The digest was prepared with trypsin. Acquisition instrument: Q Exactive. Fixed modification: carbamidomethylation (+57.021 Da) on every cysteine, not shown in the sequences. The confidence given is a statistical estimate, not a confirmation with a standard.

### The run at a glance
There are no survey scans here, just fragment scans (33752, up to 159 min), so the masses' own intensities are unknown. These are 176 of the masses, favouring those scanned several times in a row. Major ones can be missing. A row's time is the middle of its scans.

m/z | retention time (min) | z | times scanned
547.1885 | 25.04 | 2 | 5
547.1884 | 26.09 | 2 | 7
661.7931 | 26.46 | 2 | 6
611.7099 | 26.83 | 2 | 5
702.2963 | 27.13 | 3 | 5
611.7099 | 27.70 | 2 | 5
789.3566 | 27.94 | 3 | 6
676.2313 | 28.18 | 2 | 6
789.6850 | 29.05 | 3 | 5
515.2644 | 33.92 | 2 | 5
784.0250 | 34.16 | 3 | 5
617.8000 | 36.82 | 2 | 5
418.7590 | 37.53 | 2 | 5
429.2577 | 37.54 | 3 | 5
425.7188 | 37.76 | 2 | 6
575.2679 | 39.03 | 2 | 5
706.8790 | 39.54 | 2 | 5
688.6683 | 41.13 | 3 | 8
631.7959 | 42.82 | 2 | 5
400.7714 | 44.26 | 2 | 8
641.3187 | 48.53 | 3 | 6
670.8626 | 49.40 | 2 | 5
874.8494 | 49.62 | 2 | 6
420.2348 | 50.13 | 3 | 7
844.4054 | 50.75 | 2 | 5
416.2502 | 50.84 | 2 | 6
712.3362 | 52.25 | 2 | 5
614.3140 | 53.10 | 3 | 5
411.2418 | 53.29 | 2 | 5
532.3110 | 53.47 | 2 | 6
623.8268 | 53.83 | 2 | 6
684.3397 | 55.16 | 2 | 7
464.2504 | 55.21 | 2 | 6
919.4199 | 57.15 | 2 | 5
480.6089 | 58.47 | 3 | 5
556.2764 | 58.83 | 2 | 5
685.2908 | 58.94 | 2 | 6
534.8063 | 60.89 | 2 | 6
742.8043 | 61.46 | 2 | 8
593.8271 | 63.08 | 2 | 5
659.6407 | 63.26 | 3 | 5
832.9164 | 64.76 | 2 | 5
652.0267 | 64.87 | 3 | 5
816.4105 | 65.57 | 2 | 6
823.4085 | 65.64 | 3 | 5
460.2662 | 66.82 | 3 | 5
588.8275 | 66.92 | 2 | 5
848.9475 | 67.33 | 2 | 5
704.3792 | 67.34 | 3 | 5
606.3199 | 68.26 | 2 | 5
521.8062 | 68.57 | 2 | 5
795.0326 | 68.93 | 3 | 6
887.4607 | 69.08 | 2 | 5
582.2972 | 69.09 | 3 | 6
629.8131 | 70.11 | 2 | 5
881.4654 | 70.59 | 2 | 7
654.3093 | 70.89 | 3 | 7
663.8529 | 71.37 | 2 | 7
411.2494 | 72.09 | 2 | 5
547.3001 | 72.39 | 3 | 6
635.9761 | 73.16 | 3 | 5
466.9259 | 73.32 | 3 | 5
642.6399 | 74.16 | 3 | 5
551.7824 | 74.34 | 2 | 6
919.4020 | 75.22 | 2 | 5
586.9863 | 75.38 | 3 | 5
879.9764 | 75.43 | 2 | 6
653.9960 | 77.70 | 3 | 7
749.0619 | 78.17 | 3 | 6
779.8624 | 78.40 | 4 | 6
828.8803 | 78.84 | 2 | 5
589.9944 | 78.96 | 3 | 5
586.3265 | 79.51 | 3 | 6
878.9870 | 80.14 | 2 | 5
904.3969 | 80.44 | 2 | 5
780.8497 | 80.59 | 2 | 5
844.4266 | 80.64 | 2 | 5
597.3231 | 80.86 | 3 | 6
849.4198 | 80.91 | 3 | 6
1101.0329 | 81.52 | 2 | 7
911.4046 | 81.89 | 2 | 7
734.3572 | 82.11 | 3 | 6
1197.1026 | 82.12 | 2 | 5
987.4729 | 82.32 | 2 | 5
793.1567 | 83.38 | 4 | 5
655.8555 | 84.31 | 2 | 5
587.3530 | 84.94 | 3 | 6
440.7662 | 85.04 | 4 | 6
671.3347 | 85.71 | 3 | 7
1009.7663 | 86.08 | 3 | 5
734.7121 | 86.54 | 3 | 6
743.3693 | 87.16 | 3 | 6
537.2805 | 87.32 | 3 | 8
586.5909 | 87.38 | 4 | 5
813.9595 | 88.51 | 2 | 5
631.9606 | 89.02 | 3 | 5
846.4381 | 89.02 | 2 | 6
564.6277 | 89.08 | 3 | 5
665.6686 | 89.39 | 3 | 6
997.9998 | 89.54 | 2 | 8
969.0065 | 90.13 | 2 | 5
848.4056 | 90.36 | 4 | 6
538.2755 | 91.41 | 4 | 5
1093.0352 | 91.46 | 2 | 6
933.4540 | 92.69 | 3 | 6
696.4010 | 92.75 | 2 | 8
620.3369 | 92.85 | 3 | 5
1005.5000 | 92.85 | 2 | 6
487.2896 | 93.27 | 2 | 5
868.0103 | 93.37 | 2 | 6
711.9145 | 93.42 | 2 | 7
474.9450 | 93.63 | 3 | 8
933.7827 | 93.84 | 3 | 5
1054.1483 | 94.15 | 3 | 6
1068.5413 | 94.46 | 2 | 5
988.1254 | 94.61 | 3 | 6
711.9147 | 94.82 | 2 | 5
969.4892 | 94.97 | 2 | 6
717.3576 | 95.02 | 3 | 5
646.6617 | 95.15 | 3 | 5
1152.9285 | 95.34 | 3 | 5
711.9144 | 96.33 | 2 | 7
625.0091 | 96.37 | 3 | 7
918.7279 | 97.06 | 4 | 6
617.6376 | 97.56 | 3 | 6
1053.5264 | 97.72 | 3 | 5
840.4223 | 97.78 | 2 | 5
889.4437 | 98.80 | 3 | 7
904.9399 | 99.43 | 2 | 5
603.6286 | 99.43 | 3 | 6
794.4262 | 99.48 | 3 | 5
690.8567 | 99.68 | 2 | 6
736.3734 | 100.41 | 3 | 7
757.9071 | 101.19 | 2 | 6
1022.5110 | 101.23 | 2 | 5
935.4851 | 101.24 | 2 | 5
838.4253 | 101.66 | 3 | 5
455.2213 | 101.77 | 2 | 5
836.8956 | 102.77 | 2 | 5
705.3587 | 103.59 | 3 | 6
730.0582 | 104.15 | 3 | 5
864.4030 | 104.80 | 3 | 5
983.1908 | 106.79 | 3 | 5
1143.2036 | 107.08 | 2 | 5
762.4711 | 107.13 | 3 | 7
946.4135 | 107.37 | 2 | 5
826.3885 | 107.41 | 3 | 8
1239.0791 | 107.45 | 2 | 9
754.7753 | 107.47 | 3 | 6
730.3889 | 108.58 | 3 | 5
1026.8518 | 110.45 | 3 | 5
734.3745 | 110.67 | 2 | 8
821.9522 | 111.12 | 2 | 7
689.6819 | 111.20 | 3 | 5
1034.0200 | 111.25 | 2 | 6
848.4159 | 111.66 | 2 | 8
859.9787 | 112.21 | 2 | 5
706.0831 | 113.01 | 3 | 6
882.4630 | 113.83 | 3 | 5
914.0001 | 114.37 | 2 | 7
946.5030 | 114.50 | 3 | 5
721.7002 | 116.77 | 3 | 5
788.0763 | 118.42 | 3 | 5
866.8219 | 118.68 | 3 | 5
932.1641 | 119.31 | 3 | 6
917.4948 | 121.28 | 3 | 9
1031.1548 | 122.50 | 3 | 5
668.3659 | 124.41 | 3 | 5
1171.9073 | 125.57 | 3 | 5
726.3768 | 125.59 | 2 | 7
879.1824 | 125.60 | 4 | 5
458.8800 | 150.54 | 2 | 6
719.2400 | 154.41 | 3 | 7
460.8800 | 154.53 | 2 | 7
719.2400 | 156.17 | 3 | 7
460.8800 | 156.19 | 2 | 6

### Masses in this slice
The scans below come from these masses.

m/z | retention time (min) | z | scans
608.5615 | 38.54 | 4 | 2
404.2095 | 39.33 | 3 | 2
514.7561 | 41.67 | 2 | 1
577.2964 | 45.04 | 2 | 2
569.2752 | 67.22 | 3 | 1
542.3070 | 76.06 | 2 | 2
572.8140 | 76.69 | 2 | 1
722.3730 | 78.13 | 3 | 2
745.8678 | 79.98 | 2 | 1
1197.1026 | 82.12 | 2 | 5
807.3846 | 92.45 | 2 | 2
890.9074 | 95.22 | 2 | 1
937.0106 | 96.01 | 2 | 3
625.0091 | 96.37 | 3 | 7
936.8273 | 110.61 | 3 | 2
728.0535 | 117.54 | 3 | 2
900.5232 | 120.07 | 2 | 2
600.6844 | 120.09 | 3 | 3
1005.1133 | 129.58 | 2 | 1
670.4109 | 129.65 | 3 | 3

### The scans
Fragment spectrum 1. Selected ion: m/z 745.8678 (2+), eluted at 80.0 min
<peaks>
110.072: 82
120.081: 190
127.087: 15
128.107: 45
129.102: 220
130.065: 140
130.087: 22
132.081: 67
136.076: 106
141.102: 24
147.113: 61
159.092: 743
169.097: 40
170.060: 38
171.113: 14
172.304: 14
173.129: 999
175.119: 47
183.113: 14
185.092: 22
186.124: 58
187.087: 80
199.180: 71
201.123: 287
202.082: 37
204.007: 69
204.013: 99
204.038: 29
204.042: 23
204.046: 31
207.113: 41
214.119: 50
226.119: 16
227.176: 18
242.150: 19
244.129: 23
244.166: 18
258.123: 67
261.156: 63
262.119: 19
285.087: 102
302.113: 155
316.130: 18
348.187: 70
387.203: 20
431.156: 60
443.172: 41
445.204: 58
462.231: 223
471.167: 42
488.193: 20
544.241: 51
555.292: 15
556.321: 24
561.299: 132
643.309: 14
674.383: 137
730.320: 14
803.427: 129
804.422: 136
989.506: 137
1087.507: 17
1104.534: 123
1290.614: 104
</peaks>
Match: TVWDWELVNSNK - 99%
Peak annotations:
* 173.129 = a2
* 159.092 = imm. W
* 201.123 = b2
* 462.231 = y4
* 129.102 = y1-H2O
* 302.113 = internal WD
* 674.383 = y6
* 989.506 = y8
* 561.299 = y5
* 803.427 = y7
* 1104.534 = y9
* 1290.614 = y10
* 348.187 = y3
* 261.156 = y2
* 147.113 = y1
* 431.156 = internal DWE
* 445.204 = y4-NH3
* 186.124 = internal VN-CO
* 544.241 = internal DWEL
* 214.119 = internal VN
* 202.082 = internal NS
* 244.129 = y2-NH3
* 130.087 = y1-NH3
* 488.193 = internal WDW
* 387.203 = b3
* 316.130 = internal WE
* 1087.507 = y9-NH3
* 183.113 = b2-H2O

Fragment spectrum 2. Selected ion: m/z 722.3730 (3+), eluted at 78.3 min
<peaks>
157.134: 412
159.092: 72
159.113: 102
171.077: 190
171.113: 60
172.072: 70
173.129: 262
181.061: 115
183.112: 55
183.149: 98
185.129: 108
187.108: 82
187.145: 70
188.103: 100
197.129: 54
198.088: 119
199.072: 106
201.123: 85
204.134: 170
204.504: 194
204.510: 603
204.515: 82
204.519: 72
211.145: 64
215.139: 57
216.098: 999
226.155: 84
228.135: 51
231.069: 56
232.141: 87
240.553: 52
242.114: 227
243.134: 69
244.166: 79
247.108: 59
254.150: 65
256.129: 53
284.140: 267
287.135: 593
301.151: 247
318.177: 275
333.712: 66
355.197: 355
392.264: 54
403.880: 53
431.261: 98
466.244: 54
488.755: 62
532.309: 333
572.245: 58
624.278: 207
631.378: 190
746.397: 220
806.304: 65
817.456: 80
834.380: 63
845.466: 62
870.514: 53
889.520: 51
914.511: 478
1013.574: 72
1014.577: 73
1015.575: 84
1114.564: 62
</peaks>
Match: TNALEPPHEYVPWVTINGK - 99%
Peak annotations:
* 216.098 = b2
* 287.135 = b3
* 914.511 = y8
* 157.134 = internal AL-CO
* 532.309 = y5
* 318.177 = y3
* 284.140 = internal PW
* 173.129 = internal VT-CO
* 301.151 = y3-NH3
* 624.278 = internal PPHEY
* 631.378 = y6
* 204.134 = y2
* 198.088 = b2-H2O
* 185.129 = internal AL
* 199.072 = b2-NH3
* 188.103 = a2
* 431.261 = y4
* 201.123 = internal VT
* 1015.575 = y9 13C2
* 187.108 = y2-NH3
* 817.456 = y7
* 1014.577 = y9 13C
* 159.092 = imm. W
* 1013.574 = y9
* 187.145 = internal TI-CO
* 172.072 = internal NG
* 243.134 = internal LE
* 215.139 = internal TI
* 183.112 = internal VT-H2O
* 197.129 = internal VP
* 228.135 = internal IN

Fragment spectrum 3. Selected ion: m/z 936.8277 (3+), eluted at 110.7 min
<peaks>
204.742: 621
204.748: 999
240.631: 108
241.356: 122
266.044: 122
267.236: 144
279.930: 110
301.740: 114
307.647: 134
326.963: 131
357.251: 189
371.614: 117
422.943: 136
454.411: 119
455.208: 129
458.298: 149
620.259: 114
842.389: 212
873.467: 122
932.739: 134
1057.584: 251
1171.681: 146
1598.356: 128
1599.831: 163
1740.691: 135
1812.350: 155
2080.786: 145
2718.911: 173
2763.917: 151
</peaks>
Match: TPAEQDTVLQEAQNILALSNVDTPLK - 60%
Peak annotations:
* 1057.584 = y10
* 842.389 = b8
* 357.251 = y3
* 458.298 = y4
* 873.467 = y8

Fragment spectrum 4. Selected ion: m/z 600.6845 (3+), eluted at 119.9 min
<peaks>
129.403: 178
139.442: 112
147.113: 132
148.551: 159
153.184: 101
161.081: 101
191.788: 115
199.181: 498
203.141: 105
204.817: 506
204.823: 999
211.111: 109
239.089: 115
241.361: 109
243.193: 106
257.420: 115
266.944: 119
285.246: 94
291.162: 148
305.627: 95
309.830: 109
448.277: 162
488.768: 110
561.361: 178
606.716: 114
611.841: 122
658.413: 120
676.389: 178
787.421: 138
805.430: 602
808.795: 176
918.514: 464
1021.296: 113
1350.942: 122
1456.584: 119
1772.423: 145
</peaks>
Match: LLQETLALIEDLSTLK - 90%
Peak annotations:
* 805.430 = y7
* 199.181 = a2
* 918.514 = y8
* 676.389 = y6
* 561.361 = y5
* 448.277 = y4
* 787.421 = y7-H2O
* 147.113 = y1

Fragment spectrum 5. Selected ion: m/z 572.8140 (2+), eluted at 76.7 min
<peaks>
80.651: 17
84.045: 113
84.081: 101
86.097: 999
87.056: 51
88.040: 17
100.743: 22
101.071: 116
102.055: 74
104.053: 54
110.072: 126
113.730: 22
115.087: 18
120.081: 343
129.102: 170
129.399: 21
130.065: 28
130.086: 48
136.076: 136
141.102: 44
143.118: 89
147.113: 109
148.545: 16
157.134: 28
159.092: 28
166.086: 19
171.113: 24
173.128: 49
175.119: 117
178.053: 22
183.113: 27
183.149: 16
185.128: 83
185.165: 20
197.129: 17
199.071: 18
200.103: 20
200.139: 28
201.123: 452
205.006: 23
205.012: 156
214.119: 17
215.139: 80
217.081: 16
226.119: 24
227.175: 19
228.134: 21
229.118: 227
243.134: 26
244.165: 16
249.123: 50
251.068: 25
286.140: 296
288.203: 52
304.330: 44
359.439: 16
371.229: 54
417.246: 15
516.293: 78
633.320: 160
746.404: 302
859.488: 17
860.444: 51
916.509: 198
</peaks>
Match: DLGIISEELR - 99%
Peak annotations:
* 86.097 = imm. L/I
* 201.123 = a2
* 746.404 = y6
* 286.140 = b3
* 229.118 = b2
* 916.509 = y8
* 633.320 = y5
* 175.119 = y1
* 84.045 = imm. E-H2O
* 143.118 = internal LG-CO
* 215.139 = internal EL-CO
* 102.055 = imm. E
* 371.229 = internal GIIS
* 288.203 = y2
* 243.134 = internal EL
* 171.113 = internal LG
* 227.175 = internal II
* 199.071 = internal SE-H2O
* 88.040 = a1
* 859.488 = y7
* 217.081 = internal SE
* 417.246 = y3

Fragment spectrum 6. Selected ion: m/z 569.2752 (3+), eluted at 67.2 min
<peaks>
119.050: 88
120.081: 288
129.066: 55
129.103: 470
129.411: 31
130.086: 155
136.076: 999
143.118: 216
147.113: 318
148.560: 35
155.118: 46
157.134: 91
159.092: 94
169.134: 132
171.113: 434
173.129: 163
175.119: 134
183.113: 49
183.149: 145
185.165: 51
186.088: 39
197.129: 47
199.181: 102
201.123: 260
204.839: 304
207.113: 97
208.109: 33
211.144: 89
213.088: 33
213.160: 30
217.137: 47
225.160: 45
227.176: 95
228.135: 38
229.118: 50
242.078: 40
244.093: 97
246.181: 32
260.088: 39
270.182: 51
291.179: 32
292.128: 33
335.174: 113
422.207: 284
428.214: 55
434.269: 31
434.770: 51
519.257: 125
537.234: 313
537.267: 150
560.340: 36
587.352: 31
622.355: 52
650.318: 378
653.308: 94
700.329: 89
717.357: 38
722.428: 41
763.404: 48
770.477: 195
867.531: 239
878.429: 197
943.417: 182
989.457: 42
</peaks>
Match: KFSSSYQDLLDSGMK - 99%
Peak annotations:
* 136.076 = imm. Y
* 129.103 = y1-H2O
* 650.318 = y6
* 147.113 = y1
* 537.234 = y5
* 120.081 = imm. F
* 422.207 = y4
* 201.123 = internal DL-CO
* 878.429 = y8
* 943.417 = b8
* 130.086 = y1-NH3
* 537.267 = b5
* 519.257 = b5-H2O
* 335.174 = y3
* 199.181 = internal LL-CO
* 244.093 = internal QD
* 227.176 = internal LL
* 700.329 = b6
* 229.118 = internal DL
* 763.404 = y7
* 989.457 = y9-NH3
* 242.078 = internal DSG-H2O
* 260.088 = internal DSG
* 292.128 = internal YQ

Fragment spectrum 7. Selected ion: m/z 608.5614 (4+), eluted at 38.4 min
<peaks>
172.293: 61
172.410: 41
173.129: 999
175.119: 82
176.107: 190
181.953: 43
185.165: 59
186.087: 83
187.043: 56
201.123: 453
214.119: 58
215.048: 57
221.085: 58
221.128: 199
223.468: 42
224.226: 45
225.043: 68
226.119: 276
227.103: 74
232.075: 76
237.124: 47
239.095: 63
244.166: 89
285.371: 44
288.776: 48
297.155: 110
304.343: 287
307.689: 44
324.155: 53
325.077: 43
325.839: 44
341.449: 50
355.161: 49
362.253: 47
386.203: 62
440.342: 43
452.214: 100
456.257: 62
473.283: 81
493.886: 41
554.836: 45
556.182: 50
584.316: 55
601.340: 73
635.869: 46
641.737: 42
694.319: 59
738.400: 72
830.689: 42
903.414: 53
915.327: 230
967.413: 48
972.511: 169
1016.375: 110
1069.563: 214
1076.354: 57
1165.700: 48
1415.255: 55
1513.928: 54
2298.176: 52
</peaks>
Match: SIANQPPEQTPQAPPHHQALGGR - 90%
Peak annotations:
* 173.129 = a2
* 201.123 = b2
* 226.119 = internal QP
* 1069.563 = y10
* 972.511 = y9
* 297.155 = internal PQA
* 452.214 = internal QPPE
* 244.166 = a3
* 186.087 = internal AN
* 175.119 = y1
* 473.283 = y5
* 227.103 = internal PE
* 601.340 = y6
* 738.400 = y7
* 386.203 = b4
* 456.257 = y5-NH3
* 584.316 = y6-NH3
* 324.155 = internal PPE
* 355.161 = internal PEQ

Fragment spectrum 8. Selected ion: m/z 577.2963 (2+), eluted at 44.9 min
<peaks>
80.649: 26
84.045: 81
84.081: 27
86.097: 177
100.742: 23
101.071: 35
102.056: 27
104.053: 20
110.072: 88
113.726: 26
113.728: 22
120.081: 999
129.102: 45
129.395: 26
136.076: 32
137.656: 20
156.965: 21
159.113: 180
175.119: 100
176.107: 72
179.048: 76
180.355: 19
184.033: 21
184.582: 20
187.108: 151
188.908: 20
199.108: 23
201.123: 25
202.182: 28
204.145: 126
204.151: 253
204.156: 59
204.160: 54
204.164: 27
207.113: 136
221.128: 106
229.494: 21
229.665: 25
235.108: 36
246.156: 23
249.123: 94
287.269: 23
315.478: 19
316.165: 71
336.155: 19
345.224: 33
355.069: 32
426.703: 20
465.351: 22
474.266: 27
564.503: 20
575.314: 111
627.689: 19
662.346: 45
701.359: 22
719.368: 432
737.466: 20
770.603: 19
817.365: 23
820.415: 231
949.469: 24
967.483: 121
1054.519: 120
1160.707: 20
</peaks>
Match: VSFTGSTEVAR - 99%
Peak annotations:
* 120.081 = imm. F
* 719.368 = y7
* 820.415 = y8
* 159.113 = a2
* 187.108 = b2
* 207.113 = internal SF-CO
* 967.483 = y9
* 1054.519 = y10
* 575.314 = y5
* 221.128 = internal FT-CO
* 175.119 = y1
* 249.123 = internal FT
* 84.045 = imm. E-H2O
* 316.165 = b3-H2O
* 662.346 = y6
* 235.108 = internal SF
* 345.224 = y3
* 102.056 = imm. E
* 474.266 = y4
* 949.469 = y9-H2O
* 246.156 = y2
* 701.359 = y7-H2O
* 336.155 = internal SFT

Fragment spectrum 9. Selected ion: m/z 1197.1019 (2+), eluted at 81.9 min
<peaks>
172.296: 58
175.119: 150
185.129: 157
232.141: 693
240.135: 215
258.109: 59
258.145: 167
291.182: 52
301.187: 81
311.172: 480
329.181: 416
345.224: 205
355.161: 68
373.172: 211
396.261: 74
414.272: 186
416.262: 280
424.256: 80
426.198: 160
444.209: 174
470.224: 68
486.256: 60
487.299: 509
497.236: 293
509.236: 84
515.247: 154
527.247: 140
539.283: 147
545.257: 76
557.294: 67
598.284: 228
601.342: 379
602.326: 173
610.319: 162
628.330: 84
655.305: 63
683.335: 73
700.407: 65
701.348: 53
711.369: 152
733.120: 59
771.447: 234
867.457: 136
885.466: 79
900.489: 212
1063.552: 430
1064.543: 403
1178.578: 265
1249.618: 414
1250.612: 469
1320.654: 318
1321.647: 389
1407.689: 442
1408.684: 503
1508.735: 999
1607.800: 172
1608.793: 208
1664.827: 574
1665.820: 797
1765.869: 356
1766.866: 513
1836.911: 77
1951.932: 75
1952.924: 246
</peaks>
Match: unidentified

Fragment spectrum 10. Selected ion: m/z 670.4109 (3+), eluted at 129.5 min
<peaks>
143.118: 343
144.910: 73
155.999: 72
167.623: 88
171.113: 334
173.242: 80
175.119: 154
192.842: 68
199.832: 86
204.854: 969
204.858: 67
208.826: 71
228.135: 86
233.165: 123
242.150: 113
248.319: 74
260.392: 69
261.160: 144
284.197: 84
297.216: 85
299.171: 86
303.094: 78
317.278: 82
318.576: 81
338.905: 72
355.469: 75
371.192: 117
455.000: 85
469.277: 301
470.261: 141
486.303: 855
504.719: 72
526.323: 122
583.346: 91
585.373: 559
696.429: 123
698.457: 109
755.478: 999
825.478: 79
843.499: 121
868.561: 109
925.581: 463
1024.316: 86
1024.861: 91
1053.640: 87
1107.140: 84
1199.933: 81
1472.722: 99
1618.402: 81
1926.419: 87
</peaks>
Match: VAEGLILFIQGLGLVPTLR - 99%
Peak annotations:
* 755.478 = y7
* 486.303 = y4
* 585.373 = y5
* 925.581 = y9
* 143.118 = a2
* 171.113 = b2
* 469.277 = y4-NH3
* 175.119 = y1
* 261.160 = internal LF
* 470.261 = b5
* 233.165 = internal LF-CO
* 696.429 = b7
* 843.499 = b8
* 371.192 = internal AEGL
* 242.150 = internal IQ
* 868.561 = y8
* 698.457 = y6
* 583.346 = b6
* 1053.640 = y10
* 228.135 = internal GLG
* 299.171 = internal IQG
* 284.197 = internal GLI

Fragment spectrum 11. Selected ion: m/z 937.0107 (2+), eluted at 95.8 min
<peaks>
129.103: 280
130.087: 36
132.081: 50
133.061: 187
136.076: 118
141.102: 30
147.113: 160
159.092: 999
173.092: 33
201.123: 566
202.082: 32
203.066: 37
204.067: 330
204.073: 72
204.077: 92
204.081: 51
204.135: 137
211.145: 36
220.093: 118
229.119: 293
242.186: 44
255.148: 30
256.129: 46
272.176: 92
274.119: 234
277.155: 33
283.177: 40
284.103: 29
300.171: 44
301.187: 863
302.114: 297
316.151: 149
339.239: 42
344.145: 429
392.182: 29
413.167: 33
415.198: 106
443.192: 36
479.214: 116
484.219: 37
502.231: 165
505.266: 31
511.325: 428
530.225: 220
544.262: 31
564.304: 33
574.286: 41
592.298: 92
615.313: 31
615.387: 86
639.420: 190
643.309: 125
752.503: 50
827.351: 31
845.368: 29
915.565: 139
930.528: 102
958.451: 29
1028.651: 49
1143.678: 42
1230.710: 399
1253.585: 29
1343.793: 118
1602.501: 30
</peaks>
Match: DIDWLSDIYLKPLPGK - 99%
Peak annotations:
* 159.092 = imm. W
* 301.187 = y3
* 201.123 = a2
* 344.145 = b3
* 511.325 = y5
* 1230.710 = y11
* 302.114 = internal DW
* 229.119 = b2
* 129.103 = y1-H2O
* 274.119 = internal DW-CO
* 530.225 = b4
* 639.420 = y6
* 502.231 = a4
* 147.113 = y1
* 316.151 = a3
* 915.565 = y8
* 204.135 = y2
* 643.309 = b5
* 1343.793 = y12
* 136.076 = imm. Y
* 479.214 = internal SDIY
* 415.198 = internal IDW
* 272.176 = internal WL-CO
* 752.503 = y7
* 1028.651 = y9
* 300.171 = internal WL
* 242.186 = internal LK
* 1143.678 = y10
* 339.239 = internal LKP
* 283.177 = y3-H2O
* 203.066 = internal SD
* 211.145 = internal PL
* 130.087 = y1-NH3
* 277.155 = internal IY
* 505.266 = internal DIYL
* 615.313 = a5
* 827.351 = b7-H2O
* 392.182 = internal DIY
* 845.368 = b7
* 958.451 = b8

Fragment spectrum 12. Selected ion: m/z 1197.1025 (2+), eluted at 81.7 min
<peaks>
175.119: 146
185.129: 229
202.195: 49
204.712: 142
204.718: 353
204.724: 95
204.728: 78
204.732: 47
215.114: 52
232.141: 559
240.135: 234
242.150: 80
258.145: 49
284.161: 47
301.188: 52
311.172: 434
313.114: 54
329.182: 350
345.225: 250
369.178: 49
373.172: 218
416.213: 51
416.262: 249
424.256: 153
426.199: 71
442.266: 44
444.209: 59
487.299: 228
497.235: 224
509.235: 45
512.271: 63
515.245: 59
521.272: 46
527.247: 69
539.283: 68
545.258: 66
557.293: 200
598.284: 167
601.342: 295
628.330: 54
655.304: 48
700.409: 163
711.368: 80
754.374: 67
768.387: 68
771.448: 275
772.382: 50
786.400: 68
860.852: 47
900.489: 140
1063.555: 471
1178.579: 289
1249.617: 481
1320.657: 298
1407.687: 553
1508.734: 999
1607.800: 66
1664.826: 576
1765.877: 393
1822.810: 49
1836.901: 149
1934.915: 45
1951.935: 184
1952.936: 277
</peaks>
Match: AIGSVDSKGVASAADYEAVNAALGR at M+1 - 90%
Peak annotations:
* 232.141 = y2
* 1407.687 = y14
* 1249.617 = y12
* 1063.555 = y10
* 311.172 = b4-H2O
* 329.182 = b4
* 1320.657 = y13
* 601.342 = y6
* 1178.579 = y11
* 771.448 = y8
* 345.225 = y3
* 416.262 = y4
* 240.135 = internal IGS-H2O
* 185.129 = b2
* 487.299 = y5
* 700.409 = y7
* 175.119 = y1
* 900.489 = y9
* 242.150 = b3
* 215.114 = y2-NH3
* 301.188 = a4
* 258.145 = internal IGS

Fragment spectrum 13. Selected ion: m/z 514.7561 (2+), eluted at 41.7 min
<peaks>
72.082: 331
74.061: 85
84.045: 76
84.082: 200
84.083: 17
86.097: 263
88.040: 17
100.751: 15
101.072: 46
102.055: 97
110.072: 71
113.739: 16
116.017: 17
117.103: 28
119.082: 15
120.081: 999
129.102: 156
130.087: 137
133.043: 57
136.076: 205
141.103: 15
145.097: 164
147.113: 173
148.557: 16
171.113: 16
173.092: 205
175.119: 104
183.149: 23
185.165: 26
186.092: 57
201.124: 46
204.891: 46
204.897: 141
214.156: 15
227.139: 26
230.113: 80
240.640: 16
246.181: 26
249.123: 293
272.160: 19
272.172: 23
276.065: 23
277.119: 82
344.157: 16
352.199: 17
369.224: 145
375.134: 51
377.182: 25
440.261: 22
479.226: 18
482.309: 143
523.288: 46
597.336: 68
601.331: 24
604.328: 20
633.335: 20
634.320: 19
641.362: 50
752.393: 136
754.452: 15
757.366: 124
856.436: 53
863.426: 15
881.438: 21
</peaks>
Match: FETQNYVK - 85%
Peak annotations:
* 120.081 = imm. F
* 72.082 = imm. V
* 249.123 = a2
* 136.076 = imm. Y
* 84.082 = imm. K-NH3
* 147.113 = y1
* 129.102 = y1-H2O
* 130.087 = y1-NH3
* 752.393 = y6
* 102.055 = imm. E
* 74.061 = imm. T
* 277.119 = b2
* 230.113 = internal TQ
* 84.045 = imm. E-H2O
* 101.072 = imm. Q
* 523.288 = y4
* 246.181 = y2
* 377.182 = internal NYV
* 881.438 = y7
* 634.320 = y5-NH3
* 344.157 = internal TQN
* 863.426 = y7-H2O

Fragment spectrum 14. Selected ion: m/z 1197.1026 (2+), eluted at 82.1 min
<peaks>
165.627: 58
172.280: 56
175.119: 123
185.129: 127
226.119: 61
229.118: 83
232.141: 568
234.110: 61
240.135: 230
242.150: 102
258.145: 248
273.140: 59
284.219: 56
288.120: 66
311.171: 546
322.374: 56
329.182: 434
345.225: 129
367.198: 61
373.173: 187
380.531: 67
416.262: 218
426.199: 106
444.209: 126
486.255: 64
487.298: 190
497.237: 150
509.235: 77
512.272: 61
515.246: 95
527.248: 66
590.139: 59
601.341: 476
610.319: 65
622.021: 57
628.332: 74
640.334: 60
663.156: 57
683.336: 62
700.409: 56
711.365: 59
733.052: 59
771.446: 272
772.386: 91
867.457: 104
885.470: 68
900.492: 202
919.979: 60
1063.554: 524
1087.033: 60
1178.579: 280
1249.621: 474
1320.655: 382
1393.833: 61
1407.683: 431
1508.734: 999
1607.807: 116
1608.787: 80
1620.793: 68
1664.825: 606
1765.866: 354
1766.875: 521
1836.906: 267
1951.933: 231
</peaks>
Match: AIGSVDSKGVASAADYEAVNAALGR at M+1 - 90%
Peak annotations:
* 232.141 = y2
* 311.171 = b4-H2O
* 1063.554 = y10
* 601.341 = y6
* 1249.621 = y12
* 329.182 = b4
* 1407.683 = y14
* 1320.655 = y13
* 1178.579 = y11
* 771.446 = y8
* 258.145 = internal IGS
* 240.135 = internal IGS-H2O
* 416.262 = y4
* 900.492 = y9
* 487.298 = y5
* 345.225 = y3
* 185.129 = b2
* 175.119 = y1
* 242.150 = b3
* 700.409 = y7

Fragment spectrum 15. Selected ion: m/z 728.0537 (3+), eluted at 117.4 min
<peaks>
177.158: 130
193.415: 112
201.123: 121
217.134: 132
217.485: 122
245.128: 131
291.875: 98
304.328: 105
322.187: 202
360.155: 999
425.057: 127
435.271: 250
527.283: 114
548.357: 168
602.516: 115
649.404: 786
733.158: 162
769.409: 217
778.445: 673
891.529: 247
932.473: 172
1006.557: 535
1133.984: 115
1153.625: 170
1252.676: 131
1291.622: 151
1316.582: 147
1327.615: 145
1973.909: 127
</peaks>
Match: APTSGIIEYPFDLETIIFR - 99%
Peak annotations:
* 360.155 = internal PFD
* 649.404 = y5
* 778.445 = y6
* 1006.557 = y8
* 435.271 = y3
* 891.529 = y7
* 769.409 = b8
* 322.187 = y2
* 932.473 = b9
* 1153.625 = y9
* 548.357 = y4
* 1291.622 = b12
* 217.134 = internal PF-CO
* 245.128 = internal PF
* 527.283 = b6

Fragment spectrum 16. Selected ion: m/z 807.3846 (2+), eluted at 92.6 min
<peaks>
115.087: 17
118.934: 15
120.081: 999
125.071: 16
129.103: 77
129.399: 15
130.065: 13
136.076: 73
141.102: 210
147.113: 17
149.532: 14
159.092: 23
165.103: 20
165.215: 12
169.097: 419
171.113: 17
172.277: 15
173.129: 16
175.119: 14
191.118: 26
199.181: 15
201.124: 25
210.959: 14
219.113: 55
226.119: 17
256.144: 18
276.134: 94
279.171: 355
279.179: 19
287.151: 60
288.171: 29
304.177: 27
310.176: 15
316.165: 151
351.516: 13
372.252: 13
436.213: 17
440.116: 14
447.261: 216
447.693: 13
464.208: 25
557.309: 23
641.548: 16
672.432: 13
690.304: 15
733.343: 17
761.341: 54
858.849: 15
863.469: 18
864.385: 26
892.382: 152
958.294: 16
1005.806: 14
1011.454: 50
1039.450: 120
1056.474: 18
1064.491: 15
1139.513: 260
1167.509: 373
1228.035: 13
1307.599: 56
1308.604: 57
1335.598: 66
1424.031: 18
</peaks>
Match: FRCPEAMFQPAFL - 99%
Peak annotations:
* 120.081 = imm. F
* 169.097 = internal PA
* 1167.509 = b9
* 279.171 = y2
* 1139.513 = a9
* 447.261 = y4
* 141.102 = internal PA-CO
* 892.382 = b7
* 316.165 = internal PAF
* 1039.450 = b8
* 276.134 = internal FQ
* 1335.598 = b11
* 287.151 = b2-NH3
* 1308.604 = a11 13C
* 1307.599 = a11
* 219.113 = internal AF
* 761.341 = b6
* 1011.454 = a8
* 304.177 = b2
* 864.385 = a7
* 191.118 = internal AF-CO
* 464.208 = b3
* 436.213 = a3
* 733.343 = a6
* 226.119 = internal QP
* 690.304 = b5

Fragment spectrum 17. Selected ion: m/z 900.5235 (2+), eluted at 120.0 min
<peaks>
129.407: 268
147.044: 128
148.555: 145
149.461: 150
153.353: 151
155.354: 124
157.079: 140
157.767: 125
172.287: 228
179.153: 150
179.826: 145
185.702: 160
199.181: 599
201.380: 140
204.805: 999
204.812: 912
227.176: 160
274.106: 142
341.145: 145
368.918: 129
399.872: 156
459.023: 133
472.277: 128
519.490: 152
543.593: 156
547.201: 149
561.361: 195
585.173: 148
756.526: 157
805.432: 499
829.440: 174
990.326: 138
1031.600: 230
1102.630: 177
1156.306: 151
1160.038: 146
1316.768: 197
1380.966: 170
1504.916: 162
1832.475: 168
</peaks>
Match: LLQETLALIEDLSTLK - 90%
Peak annotations:
* 199.181 = a2
* 805.432 = y7
* 1031.600 = y9
* 1316.768 = y12
* 561.361 = y5
* 1102.630 = y10
* 227.176 = b2

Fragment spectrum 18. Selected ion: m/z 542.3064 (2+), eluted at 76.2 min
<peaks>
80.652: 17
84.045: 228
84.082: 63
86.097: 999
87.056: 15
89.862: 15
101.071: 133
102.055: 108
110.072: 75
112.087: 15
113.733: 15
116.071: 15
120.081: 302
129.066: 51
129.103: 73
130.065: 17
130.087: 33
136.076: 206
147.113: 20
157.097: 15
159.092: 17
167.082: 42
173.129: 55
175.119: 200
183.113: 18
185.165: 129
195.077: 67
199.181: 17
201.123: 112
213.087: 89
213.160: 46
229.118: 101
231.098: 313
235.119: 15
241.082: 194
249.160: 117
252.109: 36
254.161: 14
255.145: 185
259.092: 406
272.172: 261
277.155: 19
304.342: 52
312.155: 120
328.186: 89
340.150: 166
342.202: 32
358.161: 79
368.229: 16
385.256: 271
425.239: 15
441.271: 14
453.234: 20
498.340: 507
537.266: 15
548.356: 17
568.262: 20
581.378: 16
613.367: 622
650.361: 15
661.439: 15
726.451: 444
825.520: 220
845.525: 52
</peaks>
Match: EEVLEPVLR - 55%; else EEVLEVPLR - 10%
The peaks leave doubt about the order of one residue pair.
Peak annotations for the leading candidate:
* 86.097 = imm. L/I
* 613.367 = y5
* 726.451 = y6
* 259.092 = b2
* 231.098 = a2
* 84.045 = imm. E-H2O
* 825.520 = y7
* 175.119 = y1
* 241.082 = b2-H2O
* 340.150 = b3-H2O
* 185.165 = internal VL-CO
* 201.123 = internal EV-CO
* 102.055 = a1
* 229.118 = internal EV
* 358.161 = b3
* 213.160 = internal VL
* 342.202 = internal EVL
* 453.234 = b4-H2O
* 112.087 = imm. R-NH3

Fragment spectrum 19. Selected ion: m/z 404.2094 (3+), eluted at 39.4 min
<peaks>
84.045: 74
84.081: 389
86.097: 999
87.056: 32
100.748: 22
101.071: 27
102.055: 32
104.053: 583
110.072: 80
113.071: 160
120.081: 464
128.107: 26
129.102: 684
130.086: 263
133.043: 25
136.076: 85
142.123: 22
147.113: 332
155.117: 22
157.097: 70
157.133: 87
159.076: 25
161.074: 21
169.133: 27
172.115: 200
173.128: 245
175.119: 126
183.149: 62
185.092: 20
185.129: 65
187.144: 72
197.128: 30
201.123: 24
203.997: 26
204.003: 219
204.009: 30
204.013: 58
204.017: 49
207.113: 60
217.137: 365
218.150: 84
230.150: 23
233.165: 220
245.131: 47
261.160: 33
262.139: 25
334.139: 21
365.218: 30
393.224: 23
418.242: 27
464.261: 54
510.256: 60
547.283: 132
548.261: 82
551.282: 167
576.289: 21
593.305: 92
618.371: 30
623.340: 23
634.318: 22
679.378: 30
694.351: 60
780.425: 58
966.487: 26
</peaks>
Match: no peptide assigned

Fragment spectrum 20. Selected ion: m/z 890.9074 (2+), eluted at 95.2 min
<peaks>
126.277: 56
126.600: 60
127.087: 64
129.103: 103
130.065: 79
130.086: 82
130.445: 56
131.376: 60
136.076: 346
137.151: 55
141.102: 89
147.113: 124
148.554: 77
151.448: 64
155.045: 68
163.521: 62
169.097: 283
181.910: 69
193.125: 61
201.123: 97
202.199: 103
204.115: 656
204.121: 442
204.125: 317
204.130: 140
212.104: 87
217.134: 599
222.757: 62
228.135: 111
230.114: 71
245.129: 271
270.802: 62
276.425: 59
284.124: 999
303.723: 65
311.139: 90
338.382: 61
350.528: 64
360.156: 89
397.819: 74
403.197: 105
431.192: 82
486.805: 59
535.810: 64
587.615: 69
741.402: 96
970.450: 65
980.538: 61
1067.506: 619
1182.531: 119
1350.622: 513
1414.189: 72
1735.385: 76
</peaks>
Match: ADPFPADPFEGDDLFK - 90%
Peak annotations:
* 284.124 = b3
* 1067.506 = y9
* 1350.622 = y12
* 147.113 = y1
* 1182.531 = y10
* 403.197 = a4
* 129.103 = y1-H2O
* 360.156 = internal DPF
* 130.086 = y1-NH3
* 431.192 = b4
* 970.450 = y8

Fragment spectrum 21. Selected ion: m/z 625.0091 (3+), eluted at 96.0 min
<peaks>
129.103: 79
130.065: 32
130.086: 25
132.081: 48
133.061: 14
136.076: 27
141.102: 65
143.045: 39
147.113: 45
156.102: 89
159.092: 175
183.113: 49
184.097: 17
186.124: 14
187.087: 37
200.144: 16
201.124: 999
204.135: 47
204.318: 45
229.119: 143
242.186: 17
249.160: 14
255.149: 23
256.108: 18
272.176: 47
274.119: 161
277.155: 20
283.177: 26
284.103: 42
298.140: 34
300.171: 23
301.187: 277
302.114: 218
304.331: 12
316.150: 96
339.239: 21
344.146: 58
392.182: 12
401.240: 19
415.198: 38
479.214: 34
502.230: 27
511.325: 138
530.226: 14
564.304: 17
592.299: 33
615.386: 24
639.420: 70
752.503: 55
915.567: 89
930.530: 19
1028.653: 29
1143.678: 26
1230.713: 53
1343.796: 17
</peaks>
Same neutral mass as scan 11, in a different charge state and at about the same time. Recurring here: that scan's y5, y6, y7, y8, y9, y10, y11 and y12.
Match: DIDWLSDIYLKPLPGK - 99%
Peak annotations:
* 201.124 = a2
* 301.187 = y3
* 302.114 = internal DW
* 159.092 = imm. W
* 274.119 = internal DW-CO
* 229.119 = b2
* 511.325 = y5
* 316.150 = a3
* 915.567 = y8
* 129.103 = y1-H2O
* 639.420 = y6
* 344.146 = b3
* 752.503 = y7
* 1230.713 = y11
* 272.176 = internal WL-CO
* 204.135 = y2
* 147.113 = y1
* 415.198 = internal IDW
* 479.214 = internal SDIY
* 1028.653 = y9
* 502.230 = a4
* 136.076 = imm. Y
* 1143.678 = y10
* 283.177 = y3-H2O
* 130.086 = y1-NH3
* 300.171 = internal WL
* 339.239 = internal LKP
* 277.155 = internal IY
* 242.186 = internal LK
* 1343.796 = y12
* 530.226 = b4
* 249.160 = internal IY-CO
* 186.124 = y2-H2O
* 392.182 = internal DIY

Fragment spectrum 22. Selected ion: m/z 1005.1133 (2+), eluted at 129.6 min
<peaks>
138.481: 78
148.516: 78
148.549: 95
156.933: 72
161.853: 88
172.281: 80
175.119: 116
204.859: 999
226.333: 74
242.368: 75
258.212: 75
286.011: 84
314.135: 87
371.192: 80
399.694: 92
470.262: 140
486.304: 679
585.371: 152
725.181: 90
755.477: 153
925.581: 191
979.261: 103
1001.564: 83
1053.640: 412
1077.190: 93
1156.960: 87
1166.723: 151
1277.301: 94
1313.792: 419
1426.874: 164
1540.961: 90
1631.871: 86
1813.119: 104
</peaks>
The same neutral mass as scan 10, at another charge and at about the same time. Shared peaks include that scan's b5, y1, y4, y5, y7, y9 and y10.
Match: VAEGLILFIQGLGLVPTLR - 99%
Peak annotations:
* 486.304 = y4
* 1313.792 = y12
* 1053.640 = y10
* 925.581 = y9
* 1426.874 = y13
* 755.477 = y7
* 585.371 = y5
* 1166.723 = y11
* 470.262 = b5
* 175.119 = y1
* 371.192 = internal AEGL

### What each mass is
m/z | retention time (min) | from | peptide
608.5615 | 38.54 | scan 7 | SIANQPPEQTPQAPPHHQALGGR
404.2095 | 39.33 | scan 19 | no label
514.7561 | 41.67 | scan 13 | FETQNYVK
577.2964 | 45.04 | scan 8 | VSFTGSTEVAR
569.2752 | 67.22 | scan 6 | KFSSSYQDLLDSGMK
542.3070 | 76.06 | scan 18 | EEVLEPVLR (uncertain)
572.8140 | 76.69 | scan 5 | DLGIISEELR
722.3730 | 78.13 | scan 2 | TNALEPPHEYVPWVTINGK
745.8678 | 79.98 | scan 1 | TVWDWELVNSNK
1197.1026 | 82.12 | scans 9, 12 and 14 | AIGSVDSKGVASAADYEAVNAALGR at M+1
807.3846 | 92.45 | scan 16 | FRCPEAMFQPAFL
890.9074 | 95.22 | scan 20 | ADPFPADPFEGDDLFK
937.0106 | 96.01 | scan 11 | DIDWLSDIYLKPLPGK
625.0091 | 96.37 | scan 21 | DIDWLSDIYLKPLPGK
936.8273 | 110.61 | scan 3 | TPAEQDTVLQEAQNILALSNVDTPLK (uncertain)
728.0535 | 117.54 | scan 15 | APTSGIIEYPFDLETIIFR
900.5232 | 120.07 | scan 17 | LLQETLALIEDLSTLK
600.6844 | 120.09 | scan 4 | LLQETLALIEDLSTLK
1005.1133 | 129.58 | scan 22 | VAEGLILFIQGLGLVPTLR
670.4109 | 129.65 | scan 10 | VAEGLILFIQGLGLVPTLR